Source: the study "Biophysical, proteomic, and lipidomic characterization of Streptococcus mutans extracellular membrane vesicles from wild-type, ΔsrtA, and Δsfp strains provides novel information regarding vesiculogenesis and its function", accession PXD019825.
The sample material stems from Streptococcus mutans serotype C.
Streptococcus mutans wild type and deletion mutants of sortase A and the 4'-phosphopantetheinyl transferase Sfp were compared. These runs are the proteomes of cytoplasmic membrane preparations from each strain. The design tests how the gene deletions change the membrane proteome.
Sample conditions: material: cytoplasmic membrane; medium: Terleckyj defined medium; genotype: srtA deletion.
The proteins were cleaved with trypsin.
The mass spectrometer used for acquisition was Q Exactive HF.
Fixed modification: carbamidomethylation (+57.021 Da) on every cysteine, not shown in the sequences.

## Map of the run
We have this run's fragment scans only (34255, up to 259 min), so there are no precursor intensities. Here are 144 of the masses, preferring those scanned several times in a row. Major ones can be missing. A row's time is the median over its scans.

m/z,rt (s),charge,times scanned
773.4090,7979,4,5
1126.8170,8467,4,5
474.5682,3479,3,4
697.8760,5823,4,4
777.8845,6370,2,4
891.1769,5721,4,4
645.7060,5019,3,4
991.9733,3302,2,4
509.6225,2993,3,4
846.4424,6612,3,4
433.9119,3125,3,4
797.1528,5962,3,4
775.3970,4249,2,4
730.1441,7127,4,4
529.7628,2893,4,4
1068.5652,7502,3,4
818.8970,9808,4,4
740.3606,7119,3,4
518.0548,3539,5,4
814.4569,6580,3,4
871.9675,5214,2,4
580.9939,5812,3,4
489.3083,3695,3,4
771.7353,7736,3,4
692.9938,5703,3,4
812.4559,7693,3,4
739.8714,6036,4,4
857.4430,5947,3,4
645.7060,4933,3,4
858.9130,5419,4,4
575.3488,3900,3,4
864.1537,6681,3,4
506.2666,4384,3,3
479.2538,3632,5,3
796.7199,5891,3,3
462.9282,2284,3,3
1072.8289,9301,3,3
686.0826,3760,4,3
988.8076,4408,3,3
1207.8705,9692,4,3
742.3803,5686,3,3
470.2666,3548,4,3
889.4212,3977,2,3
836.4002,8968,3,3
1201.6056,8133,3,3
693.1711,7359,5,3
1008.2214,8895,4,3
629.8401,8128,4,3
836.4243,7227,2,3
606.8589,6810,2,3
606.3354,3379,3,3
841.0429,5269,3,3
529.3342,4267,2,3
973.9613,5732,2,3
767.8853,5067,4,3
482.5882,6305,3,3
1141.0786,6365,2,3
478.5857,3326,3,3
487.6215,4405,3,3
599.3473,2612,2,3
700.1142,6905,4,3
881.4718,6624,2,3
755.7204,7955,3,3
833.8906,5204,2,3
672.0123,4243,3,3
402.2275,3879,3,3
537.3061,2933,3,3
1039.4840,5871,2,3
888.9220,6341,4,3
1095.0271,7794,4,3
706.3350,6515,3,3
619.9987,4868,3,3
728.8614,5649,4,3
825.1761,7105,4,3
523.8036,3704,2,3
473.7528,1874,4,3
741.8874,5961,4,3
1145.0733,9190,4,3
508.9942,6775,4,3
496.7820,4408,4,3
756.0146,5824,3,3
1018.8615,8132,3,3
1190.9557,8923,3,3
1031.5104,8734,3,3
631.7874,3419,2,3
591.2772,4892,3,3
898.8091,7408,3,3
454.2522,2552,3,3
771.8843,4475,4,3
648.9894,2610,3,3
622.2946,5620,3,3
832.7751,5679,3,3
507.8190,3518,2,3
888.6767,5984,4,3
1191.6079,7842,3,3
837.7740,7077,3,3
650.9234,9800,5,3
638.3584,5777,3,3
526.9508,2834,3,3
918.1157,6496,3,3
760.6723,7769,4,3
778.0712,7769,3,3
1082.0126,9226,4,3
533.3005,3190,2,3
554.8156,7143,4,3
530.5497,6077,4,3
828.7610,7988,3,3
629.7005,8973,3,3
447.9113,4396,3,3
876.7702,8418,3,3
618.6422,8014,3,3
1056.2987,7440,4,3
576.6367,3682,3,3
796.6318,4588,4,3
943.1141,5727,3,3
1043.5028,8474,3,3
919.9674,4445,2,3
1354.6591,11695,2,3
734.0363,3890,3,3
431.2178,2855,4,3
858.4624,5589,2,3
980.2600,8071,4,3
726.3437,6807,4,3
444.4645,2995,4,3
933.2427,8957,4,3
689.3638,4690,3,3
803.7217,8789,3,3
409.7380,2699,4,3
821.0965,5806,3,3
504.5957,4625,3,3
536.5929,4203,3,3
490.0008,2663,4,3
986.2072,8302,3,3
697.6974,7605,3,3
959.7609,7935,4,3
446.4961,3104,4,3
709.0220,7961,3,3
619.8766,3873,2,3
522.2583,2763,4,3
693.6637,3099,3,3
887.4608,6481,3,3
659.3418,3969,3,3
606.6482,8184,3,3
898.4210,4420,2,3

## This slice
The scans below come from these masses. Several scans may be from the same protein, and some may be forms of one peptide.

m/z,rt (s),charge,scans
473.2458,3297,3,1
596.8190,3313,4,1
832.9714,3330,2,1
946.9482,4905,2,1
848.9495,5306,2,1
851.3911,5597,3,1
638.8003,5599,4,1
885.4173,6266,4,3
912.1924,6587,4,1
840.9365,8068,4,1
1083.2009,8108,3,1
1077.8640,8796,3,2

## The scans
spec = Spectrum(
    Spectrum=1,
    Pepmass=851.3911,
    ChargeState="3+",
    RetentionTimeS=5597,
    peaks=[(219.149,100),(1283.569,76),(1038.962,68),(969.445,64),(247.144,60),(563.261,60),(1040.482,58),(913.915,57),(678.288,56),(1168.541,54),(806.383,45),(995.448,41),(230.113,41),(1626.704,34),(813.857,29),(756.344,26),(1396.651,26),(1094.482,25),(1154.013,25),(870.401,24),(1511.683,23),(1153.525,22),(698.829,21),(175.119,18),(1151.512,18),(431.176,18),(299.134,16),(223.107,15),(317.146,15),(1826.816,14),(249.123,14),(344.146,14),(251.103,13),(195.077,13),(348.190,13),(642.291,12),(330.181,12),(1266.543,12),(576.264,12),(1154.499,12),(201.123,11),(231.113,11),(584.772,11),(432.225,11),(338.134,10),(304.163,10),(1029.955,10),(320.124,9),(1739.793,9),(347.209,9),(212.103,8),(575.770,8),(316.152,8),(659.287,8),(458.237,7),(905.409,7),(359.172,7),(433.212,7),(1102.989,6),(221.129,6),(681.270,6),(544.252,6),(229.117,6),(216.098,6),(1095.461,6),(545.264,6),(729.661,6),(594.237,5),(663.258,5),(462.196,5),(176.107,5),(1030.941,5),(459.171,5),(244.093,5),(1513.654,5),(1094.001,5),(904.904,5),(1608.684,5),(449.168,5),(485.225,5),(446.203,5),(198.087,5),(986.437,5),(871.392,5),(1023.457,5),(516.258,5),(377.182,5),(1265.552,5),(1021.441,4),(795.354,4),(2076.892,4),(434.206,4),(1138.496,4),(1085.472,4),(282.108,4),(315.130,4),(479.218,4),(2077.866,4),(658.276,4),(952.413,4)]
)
Matches:
1. VFTQSYSLDDIDQAYKDMQER (prob. 99%)
From: Zinc-dependent alcohol dehydrogenase family protein (IGS65_009140, A0AAX1K303)
Assignments:
y1+: 175.119
internal QS-H2O: 198.087
internal SL: 201.123
internal TQ-H2O: 212.103
internal QS: 216.098
a2+: 219.149
internal FT-CO: 221.129
internal SY-CO: 223.107
internal LD: 229.117
internal TQ: 230.113
internal FT-H2O: 231.113
internal DQ: 244.093
b2+: 247.144
internal FT: 249.123
internal SY: 251.103
internal TQS-H2O: 299.134
y2+: 304.163
internal DQA: 315.130
internal SLD: 316.152
internal TQS: 317.146
internal SYS-H2O: 320.124
b3-H2O+: 330.181
internal SYS: 338.134
internal LDD: 344.146
b3+: 348.190
internal FTQ-H2O: 359.172
internal FTQ: 377.182
internal SLDD: 431.176
b4-H2O+: 458.237
internal DDID: 459.171
y7++: 485.225
y4+: 563.261
y9-H2O++: 575.770
y9-NH3++: 576.264
y9++: 584.772
y10++: 642.291
y5+: 678.288
y11++: 698.829
y12++: 756.344
y6+: 806.383
y13++: 813.857
y14++: 870.401
y15-H2O++: 904.904
y15-NH3++: 905.409
y15++: 913.915
y7-NH3+: 952.413
y7+: 969.445
b17++: 995.448
y8-NH3+: 1023.457
y17-H2O++: 1029.955
y17++: 1038.962
y8+: 1040.482
y18-NH3++: 1094.482
y18++: 1102.989
b10-H2O+: 1138.496
y9-NH3+: 1151.512
y19++: 1153.525
y9+: 1168.541
y10-H2O+: 1265.552
y10-NH3+: 1266.543
y10+: 1283.569
y11+: 1396.651
y12+: 1511.683
y13-H2O+: 1608.684
y13+: 1626.704
y14+: 1739.793
y15+: 1826.816

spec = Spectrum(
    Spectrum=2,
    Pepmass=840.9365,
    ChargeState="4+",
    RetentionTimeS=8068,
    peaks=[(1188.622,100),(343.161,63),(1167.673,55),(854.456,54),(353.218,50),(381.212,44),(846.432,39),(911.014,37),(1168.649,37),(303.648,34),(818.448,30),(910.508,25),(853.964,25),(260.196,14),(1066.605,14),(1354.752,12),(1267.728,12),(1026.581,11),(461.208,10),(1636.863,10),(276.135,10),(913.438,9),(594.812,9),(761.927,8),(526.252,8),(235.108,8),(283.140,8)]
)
Matches:
1. DINLSDYFFQNAIIAGGPASVTTYDKSVLLK (prob. 60%)
2. other (prob. 40%)
From: Zinc-dependent alcohol dehydrogenase family protein (IGS65_009140, A0AAX1K303), if the peptide is right
Assignments:
y2+: 260.196
internal FQ: 276.135
internal AGGP: 283.140
b3+: 343.161
b5-NH3+: 526.252
y16++: 818.448
y17++: 853.964
y18++: 910.508
y18++ 13C: 911.014
y9+: 1066.605

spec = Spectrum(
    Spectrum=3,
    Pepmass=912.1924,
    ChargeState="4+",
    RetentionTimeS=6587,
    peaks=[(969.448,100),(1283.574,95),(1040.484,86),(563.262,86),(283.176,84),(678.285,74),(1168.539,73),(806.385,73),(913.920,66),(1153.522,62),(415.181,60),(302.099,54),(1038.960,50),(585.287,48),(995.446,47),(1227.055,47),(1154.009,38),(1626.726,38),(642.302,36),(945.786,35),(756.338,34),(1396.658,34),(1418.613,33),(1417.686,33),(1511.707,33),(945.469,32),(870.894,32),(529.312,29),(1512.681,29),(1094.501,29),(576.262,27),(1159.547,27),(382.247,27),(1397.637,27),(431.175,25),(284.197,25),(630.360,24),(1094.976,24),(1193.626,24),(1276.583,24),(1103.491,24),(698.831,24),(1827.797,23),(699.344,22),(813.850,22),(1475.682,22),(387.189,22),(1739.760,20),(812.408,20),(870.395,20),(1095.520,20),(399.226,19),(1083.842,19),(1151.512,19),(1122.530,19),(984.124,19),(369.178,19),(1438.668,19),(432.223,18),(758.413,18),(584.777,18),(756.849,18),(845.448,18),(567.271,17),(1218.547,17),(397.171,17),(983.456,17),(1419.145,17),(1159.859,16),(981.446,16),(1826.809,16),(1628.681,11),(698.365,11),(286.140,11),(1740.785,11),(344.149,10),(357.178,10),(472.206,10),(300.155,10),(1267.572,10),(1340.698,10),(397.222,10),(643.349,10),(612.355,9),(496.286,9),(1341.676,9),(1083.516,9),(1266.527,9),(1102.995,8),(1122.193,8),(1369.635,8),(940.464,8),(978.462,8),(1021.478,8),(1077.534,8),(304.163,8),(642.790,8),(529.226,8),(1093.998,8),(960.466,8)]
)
Against scan 1, this peptide measures about 1093.59 Da heavier. Recurring here: that scan's y13++, y14+, y14++, y15+, y15++, y17++, y18++ and y19++.
Matches:
1. AVLDGEINPGKVFTQSYSLDDIDQAYKDMQER (prob. 99%)
From: Zinc-dependent alcohol dehydrogenase family protein (IGS65_009140, A0AAX1K303)
Assignments:
internal PGK: 283.176
b3+: 284.197
internal LDG: 286.140
internal GEI: 300.155
internal DGE: 302.099
y2+: 304.163
internal EIN: 357.178
internal PGKV: 382.247
internal NPGK: 397.222
b4+: 399.226
internal LDGE: 415.181
internal SLDD: 431.175
y3+: 432.223
internal DIDQ: 472.206
internal PGKVF: 529.312
y4+: 563.262
b6-H2O+: 567.271
y9-NH3++: 576.262
y9++: 584.777
b6+: 585.287
internal PGKVFT: 630.360
y5+: 678.285
b7+: 698.365
y11++: 698.831
y12++: 756.338
y6+: 806.385
b8+: 812.408
y13++: 813.850
y14++: 870.395
y14++ 13C: 870.894
y15++: 913.920
b18-NH3++: 945.469
y7+: 969.448
y25+++: 983.456
y16++: 995.446
y17++: 1038.960
y8+: 1040.484
y18-H2O++: 1093.998
y18++: 1102.995
y9-NH3+: 1151.512
y19++: 1153.522
y9+: 1168.539
y20-NH3++: 1218.547
y20++: 1227.055
y10-NH3+: 1266.527
y21-H2O++: 1267.572
y21++: 1276.583
y10+: 1283.574
b13+: 1340.698
y11+: 1396.658
y24++: 1417.686
y12+: 1511.707
y13+: 1626.726
y14+: 1739.760
y15+: 1826.809
y15+ 13C: 1827.797

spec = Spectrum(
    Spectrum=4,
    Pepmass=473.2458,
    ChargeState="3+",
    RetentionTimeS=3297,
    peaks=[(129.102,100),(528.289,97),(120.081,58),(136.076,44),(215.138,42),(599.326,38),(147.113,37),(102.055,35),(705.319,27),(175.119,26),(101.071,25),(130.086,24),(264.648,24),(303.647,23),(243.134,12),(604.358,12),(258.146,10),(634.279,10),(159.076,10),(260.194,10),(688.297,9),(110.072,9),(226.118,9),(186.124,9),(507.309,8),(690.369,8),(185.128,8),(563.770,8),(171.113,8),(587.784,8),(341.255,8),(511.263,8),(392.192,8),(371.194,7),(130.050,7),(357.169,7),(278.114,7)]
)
Matches: not identified

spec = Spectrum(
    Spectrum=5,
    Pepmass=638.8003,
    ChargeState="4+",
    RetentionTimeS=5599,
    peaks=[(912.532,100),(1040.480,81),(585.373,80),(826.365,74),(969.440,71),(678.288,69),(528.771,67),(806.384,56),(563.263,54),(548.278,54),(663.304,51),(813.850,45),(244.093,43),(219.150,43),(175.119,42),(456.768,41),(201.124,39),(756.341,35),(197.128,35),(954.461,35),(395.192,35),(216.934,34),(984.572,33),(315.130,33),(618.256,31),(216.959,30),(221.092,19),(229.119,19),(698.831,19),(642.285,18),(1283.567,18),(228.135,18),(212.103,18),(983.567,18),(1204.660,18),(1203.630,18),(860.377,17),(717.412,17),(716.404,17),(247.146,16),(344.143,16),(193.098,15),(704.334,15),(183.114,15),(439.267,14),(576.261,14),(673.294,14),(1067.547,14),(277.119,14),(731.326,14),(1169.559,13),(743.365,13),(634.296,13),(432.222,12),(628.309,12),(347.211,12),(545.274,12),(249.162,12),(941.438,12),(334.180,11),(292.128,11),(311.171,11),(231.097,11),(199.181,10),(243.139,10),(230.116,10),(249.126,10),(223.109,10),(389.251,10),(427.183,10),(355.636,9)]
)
Same neutral mass as scan 1, in a different charge state and at about the same time. Shared peaks include scan 1's y6+, y7+, y8+, y10+, y10++, y11++, y12++ and y13++.
Matches:
1. VFTQSYSLDDIDQAYKDMQER (prob. 90%)
From: Zinc-dependent alcohol dehydrogenase family protein (IGS65_009140, A0AAX1K303)
Assignments:
y1+: 175.119
a2+: 219.150
b2+: 247.146
internal DQA: 315.130
internal LDD: 344.143
y3+: 432.222
b5-H2O+: 545.274
y4+: 563.263
y9-NH3++: 576.261
precursor-H2O++++: 634.296
y10++: 642.285
y5+: 678.288
y11++: 698.831
y12++: 756.341
y6+: 806.384
y13++: 813.850
y7+: 969.440
y8+: 1040.480
y10+: 1283.567

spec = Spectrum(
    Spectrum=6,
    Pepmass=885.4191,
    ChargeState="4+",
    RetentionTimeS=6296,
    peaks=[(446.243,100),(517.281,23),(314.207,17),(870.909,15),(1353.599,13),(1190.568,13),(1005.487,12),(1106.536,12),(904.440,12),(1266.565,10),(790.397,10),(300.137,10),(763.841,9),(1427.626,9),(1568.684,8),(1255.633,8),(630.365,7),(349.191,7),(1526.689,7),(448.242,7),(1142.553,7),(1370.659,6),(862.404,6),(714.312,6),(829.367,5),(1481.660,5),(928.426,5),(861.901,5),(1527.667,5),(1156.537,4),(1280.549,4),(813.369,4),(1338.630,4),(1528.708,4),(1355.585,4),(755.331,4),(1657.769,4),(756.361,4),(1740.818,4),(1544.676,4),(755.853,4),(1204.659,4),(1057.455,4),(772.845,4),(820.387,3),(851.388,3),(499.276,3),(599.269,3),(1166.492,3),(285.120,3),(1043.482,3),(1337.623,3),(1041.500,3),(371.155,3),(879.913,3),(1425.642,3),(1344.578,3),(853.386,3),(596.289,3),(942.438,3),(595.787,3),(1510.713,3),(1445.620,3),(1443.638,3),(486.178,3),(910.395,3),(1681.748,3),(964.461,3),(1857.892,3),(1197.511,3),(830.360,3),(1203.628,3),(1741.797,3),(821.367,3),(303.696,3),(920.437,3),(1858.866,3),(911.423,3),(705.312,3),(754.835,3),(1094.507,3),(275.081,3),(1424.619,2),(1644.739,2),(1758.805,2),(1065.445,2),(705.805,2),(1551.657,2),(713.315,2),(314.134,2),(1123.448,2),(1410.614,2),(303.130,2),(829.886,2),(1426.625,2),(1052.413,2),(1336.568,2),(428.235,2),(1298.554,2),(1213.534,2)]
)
Matches:
1. TIVFNTNHDVLDGTETVISGASCTTNCLAPMAK at M+1 (prob. 90%)
From: Glyceraldehyde-3-phosphate dehydrogenase (gapC, Q8DVV3)
Assignments:
internal NC: 275.081
internal APM: 300.137
internal SGAS: 303.130
b3+: 314.207
y3+: 349.191
y4-H2O+: 428.235
y4+: 446.243
y5+: 517.281
y6+: 630.365
b15-NH3++: 820.387
b16-NH3++: 870.909
y8+: 904.440
b17-NH3++: 920.437
y9+: 1005.487
y10+: 1106.536
y11+: 1266.565
y12-NH3+: 1336.568
y12+: 1353.599
y13+: 1424.619
y14+: 1481.660
b14-NH3+: 1510.713
y15-NH3+: 1551.657
y15+: 1568.684
b16-NH3+: 1740.818

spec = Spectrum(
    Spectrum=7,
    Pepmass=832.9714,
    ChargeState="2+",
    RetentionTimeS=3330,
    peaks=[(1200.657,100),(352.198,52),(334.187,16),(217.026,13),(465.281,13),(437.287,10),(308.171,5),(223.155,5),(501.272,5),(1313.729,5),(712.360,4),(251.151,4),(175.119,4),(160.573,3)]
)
Matches:
1. LTHIPSGIVVASTVDR (prob. 60%)
2. other (prob. 40%)
From: Peptide chain release factor 2 (prfB, A0AAX1K595), if the peptide is right
Assignments:
y1+: 175.119
internal HI-CO: 223.155
internal HI: 251.151
b3-H2O+: 334.187
b3+: 352.198
a4+: 437.287
b4+: 465.281
y12+: 1200.657
y13+: 1313.729

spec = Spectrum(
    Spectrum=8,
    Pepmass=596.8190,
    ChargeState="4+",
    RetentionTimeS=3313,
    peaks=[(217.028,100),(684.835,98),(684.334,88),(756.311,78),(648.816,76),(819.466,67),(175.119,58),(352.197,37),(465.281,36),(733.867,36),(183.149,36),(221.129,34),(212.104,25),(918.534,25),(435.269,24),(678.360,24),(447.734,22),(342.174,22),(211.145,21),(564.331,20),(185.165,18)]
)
Matches:
1. LTHIPSGIVVASTVDRTQYGNR (prob. 90%)
From: Peptide chain release factor 2 (prfB, A0AAX1K595)
Assignments:
y1+: 175.119
internal IP-CO: 183.149
internal IP: 211.145
b3+: 352.197
y7++: 447.734
b4+: 465.281
y11++: 648.816
y19+++: 678.360
y12++: 684.334
y12++ 13C: 684.835
y13++: 733.867
b8+: 819.466
b9+: 918.534

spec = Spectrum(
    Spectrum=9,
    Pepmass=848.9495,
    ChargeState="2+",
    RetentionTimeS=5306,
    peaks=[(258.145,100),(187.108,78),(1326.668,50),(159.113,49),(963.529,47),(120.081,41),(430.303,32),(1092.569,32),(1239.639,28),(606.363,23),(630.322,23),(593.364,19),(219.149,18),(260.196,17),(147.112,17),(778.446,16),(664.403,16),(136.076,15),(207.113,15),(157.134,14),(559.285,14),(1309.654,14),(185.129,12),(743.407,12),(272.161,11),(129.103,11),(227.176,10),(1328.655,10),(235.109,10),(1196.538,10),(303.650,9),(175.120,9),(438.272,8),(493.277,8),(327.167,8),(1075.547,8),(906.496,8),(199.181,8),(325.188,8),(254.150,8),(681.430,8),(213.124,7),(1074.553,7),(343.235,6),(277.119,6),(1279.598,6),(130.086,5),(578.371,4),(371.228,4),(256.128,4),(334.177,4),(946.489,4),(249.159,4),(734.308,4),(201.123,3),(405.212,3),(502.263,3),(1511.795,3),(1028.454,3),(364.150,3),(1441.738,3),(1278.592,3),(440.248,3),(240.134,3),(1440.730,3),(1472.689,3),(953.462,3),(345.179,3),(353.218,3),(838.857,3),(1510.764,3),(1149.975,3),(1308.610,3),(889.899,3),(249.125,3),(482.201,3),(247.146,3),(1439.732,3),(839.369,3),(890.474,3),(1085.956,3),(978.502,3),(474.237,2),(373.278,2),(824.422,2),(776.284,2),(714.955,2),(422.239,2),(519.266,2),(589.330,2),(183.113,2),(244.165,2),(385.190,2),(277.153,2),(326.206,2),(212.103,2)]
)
Matches:
1. SVALSFEGQNAYGLLK (prob. 99%)
From: a variant or close relative of Peptide chain release factor 2 (prfB, A0AAX1K595)
Assignments:
imm. F: 120.081
y1-H2O+: 129.103
y1-NH3+: 130.086
imm. Y: 136.076
y1+: 147.112
internal AL-CO: 157.134
a2+: 159.113
internal LS-H2O: 183.113
internal AL: 185.129
b2+: 187.108
internal LL-CO: 199.181
internal LS: 201.123
internal SF-CO: 207.113
internal LL: 227.176
internal SF: 235.109
b3-H2O+: 240.134
internal FE-CO: 249.125
internal ALS-H2O: 254.150
b3+: 258.145
y2+: 260.196
internal ALS: 272.161
internal FE: 277.119
internal YGL: 334.177
a4+: 343.235
b4-H2O+: 353.218
internal SFE: 364.150
b4+: 371.228
y3+: 373.278
internal AYGL: 405.212
y4+: 430.303
b5-H2O+: 440.248
y5+: 593.364
y6+: 664.403
y7+: 778.446
y8+: 906.496
y9-NH3+: 946.489
y9+: 963.529
y10-H2O+: 1074.553
y10-NH3+: 1075.547
y10+: 1092.569
y11+: 1239.639
y12-NH3+: 1309.654
y12+: 1326.668
y13+: 1439.732
y13+ 13C: 1440.730
y13+ 13C2: 1441.738

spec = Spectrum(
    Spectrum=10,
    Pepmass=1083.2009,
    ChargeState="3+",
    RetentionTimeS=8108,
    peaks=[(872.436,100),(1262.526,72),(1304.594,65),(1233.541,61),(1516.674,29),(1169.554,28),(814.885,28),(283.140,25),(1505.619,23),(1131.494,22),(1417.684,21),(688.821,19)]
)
Matches:
1. IPGQPSDYSEGMIASLLALADVM[+15.9949]PTGYHAAR (prob. 60%)
2. other (prob. 40%)
From: Zinc-dependent alcohol dehydrogenase family protein (IGS65_009140, A0AAX1K303), if the peptide is right
Assignments:
internal PGQ: 283.140
y8+: 872.436
b11+: 1131.494
b12+: 1262.526
y12+: 1304.594
y13+: 1417.684
b15-NH3+: 1516.674

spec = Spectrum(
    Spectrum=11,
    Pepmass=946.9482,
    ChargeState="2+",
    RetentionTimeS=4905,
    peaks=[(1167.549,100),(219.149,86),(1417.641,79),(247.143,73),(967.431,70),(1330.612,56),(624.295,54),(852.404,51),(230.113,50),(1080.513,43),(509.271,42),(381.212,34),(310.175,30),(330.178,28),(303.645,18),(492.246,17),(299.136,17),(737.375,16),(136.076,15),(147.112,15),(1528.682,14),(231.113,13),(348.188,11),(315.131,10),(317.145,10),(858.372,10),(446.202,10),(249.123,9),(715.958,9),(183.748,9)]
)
Compared with scan 1, the neutral mass is about 659.27 Da lighter. Shared peaks include that scan's b2+ and b3+. Moved by the same mass: that scan's y6+ to 147.112 (y1+ here), y7+ to 310.175 (y2+ here), y8+ to 381.212 (y3+ here), y9+ to 509.271 (y4+ here), y10+ to 624.295 (y5+ here).
Matches:
1. VFTQSYSLDDIDQAYK (prob. 99%)
From: Zinc-dependent alcohol dehydrogenase family protein (IGS65_009140, A0AAX1K303)
Assignments:
imm. Y: 136.076
y1+: 147.112
a2+: 219.149
internal TQ: 230.113
internal FT-H2O: 231.113
b2+: 247.143
internal FT: 249.123
internal TQS-H2O: 299.136
y2+: 310.175
internal DQA: 315.131
internal TQS: 317.145
b3-H2O+: 330.178
b3+: 348.188
y3+: 381.212
y4-NH3+: 492.246
y4+: 509.271
y5+: 624.295
y6+: 737.375
y7+: 852.404
y8+: 967.431
y9+: 1080.513
y10+: 1167.549
y11+: 1330.612
y12+: 1417.641
y13-NH3+: 1528.682

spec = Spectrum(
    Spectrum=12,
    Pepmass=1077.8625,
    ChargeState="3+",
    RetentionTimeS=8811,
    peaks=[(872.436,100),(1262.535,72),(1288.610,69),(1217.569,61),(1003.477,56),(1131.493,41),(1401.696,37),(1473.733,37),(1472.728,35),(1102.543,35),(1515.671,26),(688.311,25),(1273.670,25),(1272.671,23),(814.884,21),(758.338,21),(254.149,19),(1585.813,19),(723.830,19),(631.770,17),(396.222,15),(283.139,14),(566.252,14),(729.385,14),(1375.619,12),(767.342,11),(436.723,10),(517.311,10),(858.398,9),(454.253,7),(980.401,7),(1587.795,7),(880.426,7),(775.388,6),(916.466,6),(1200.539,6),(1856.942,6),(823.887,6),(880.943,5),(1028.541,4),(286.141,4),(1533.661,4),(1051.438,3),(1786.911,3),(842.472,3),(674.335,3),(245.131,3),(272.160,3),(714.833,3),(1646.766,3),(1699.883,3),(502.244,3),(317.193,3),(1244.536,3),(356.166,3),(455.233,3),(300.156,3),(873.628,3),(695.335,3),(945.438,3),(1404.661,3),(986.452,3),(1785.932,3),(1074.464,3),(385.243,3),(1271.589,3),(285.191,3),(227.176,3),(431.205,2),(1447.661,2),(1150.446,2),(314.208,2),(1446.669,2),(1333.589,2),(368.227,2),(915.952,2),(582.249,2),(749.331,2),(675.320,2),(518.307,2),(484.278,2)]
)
Matches:
1. PIGQPSDYSEGMIASLLALADVMPTGYHAAR (prob. 50%)
2. IPGQPSDYSEGMIASLLALADVMPTGYHAAR (prob. 25%)
3. other (prob. 25%)
Two adjacent residues could be the other way round.
Assignments, taking the likeliest candidate:
internal LL: 227.176
internal MI: 245.131
internal IAS-H2O: 254.149
internal IAS: 272.160
internal GQP: 283.139
internal ADV: 286.141
internal LAD: 300.156
internal SLL: 314.208
y3+: 317.193
a4+: 368.227
internal IASL: 385.243
b4+: 396.222
y8++: 436.723
y4+: 454.253
y9++: 502.244
y6+: 674.335
b7+: 695.335
y7+: 775.388
b8+: 858.398
y8+: 872.436
b9+: 945.438
y9-NH3+: 986.452
y9+: 1003.477
b10+: 1074.464
y10+: 1102.543
b11+: 1131.493
y11-NH3+: 1200.539
y11+: 1217.569
b12-H2O+: 1244.536
b12+: 1262.535
y12-NH3+: 1271.589
y12+: 1288.610
b13+: 1375.619
y13+: 1401.696
b14+: 1446.669
b14+ 13C: 1447.661
y14+: 1472.728
y14+ 13C: 1473.733
b15-H2O+: 1515.671
y15+: 1585.813
b16+: 1646.766
y17+: 1785.932

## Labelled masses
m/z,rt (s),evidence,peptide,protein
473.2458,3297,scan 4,not assigned,-
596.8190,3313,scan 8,LTHIPSGIVVASTVDRTQYGNR,prfB
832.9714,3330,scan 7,LTHIPSGIVVASTVDR (uncertain),"prfB, if the peptide is right"
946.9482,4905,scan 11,VFTQSYSLDDIDQAYK,Zinc-dependent alcohol dehydrogenase family protein (A0AAX1K303)
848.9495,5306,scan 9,SVALSFEGQNAYGLLK,a variant or close relative of prfB
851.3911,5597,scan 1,VFTQSYSLDDIDQAYKDMQER,Zinc-dependent alcohol dehydrogenase family protein (A0AAX1K303)
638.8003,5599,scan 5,VFTQSYSLDDIDQAYKDMQER,Zinc-dependent alcohol dehydrogenase family protein (A0AAX1K303)
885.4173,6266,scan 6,TIVFNTNHDVLDGTETVISGASCTTNCLAPMAK at M+1,gapC
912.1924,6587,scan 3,AVLDGEINPGKVFTQSYSLDDIDQAYKDMQER,Zinc-dependent alcohol dehydrogenase family protein (A0AAX1K303)
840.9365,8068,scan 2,DINLSDYFFQNAIIAGGPASVTTYDKSVLLK (uncertain),"Zinc-dependent alcohol dehydrogenase family protein (A0AAX1K303), if the peptide is right"
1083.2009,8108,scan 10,IPGQPSDYSEGMIASLLALADVM[+15.9949]PTGYHAAR (uncertain),"Zinc-dependent alcohol dehydrogenase family protein (A0AAX1K303), if the peptide is right"
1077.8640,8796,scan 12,PIGQPSDYSEGMIASLLALADVMPTGYHAAR (only a guess),-

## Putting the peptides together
- Scans 1, 3, 5 and 11: 3 peptides of Zinc-dependent alcohol dehydrogenase family protein (IGS65_009140, A0AAX1K303). These scans cover residues 307-338 of its 349 residues. Scans 2 and 10 may belong here too.
- Scans 8 and 9: 2 peptides of Peptide chain release factor 2 (prfB, A0AAX1K595) or of its close relatives. Scan 7 may belong here too.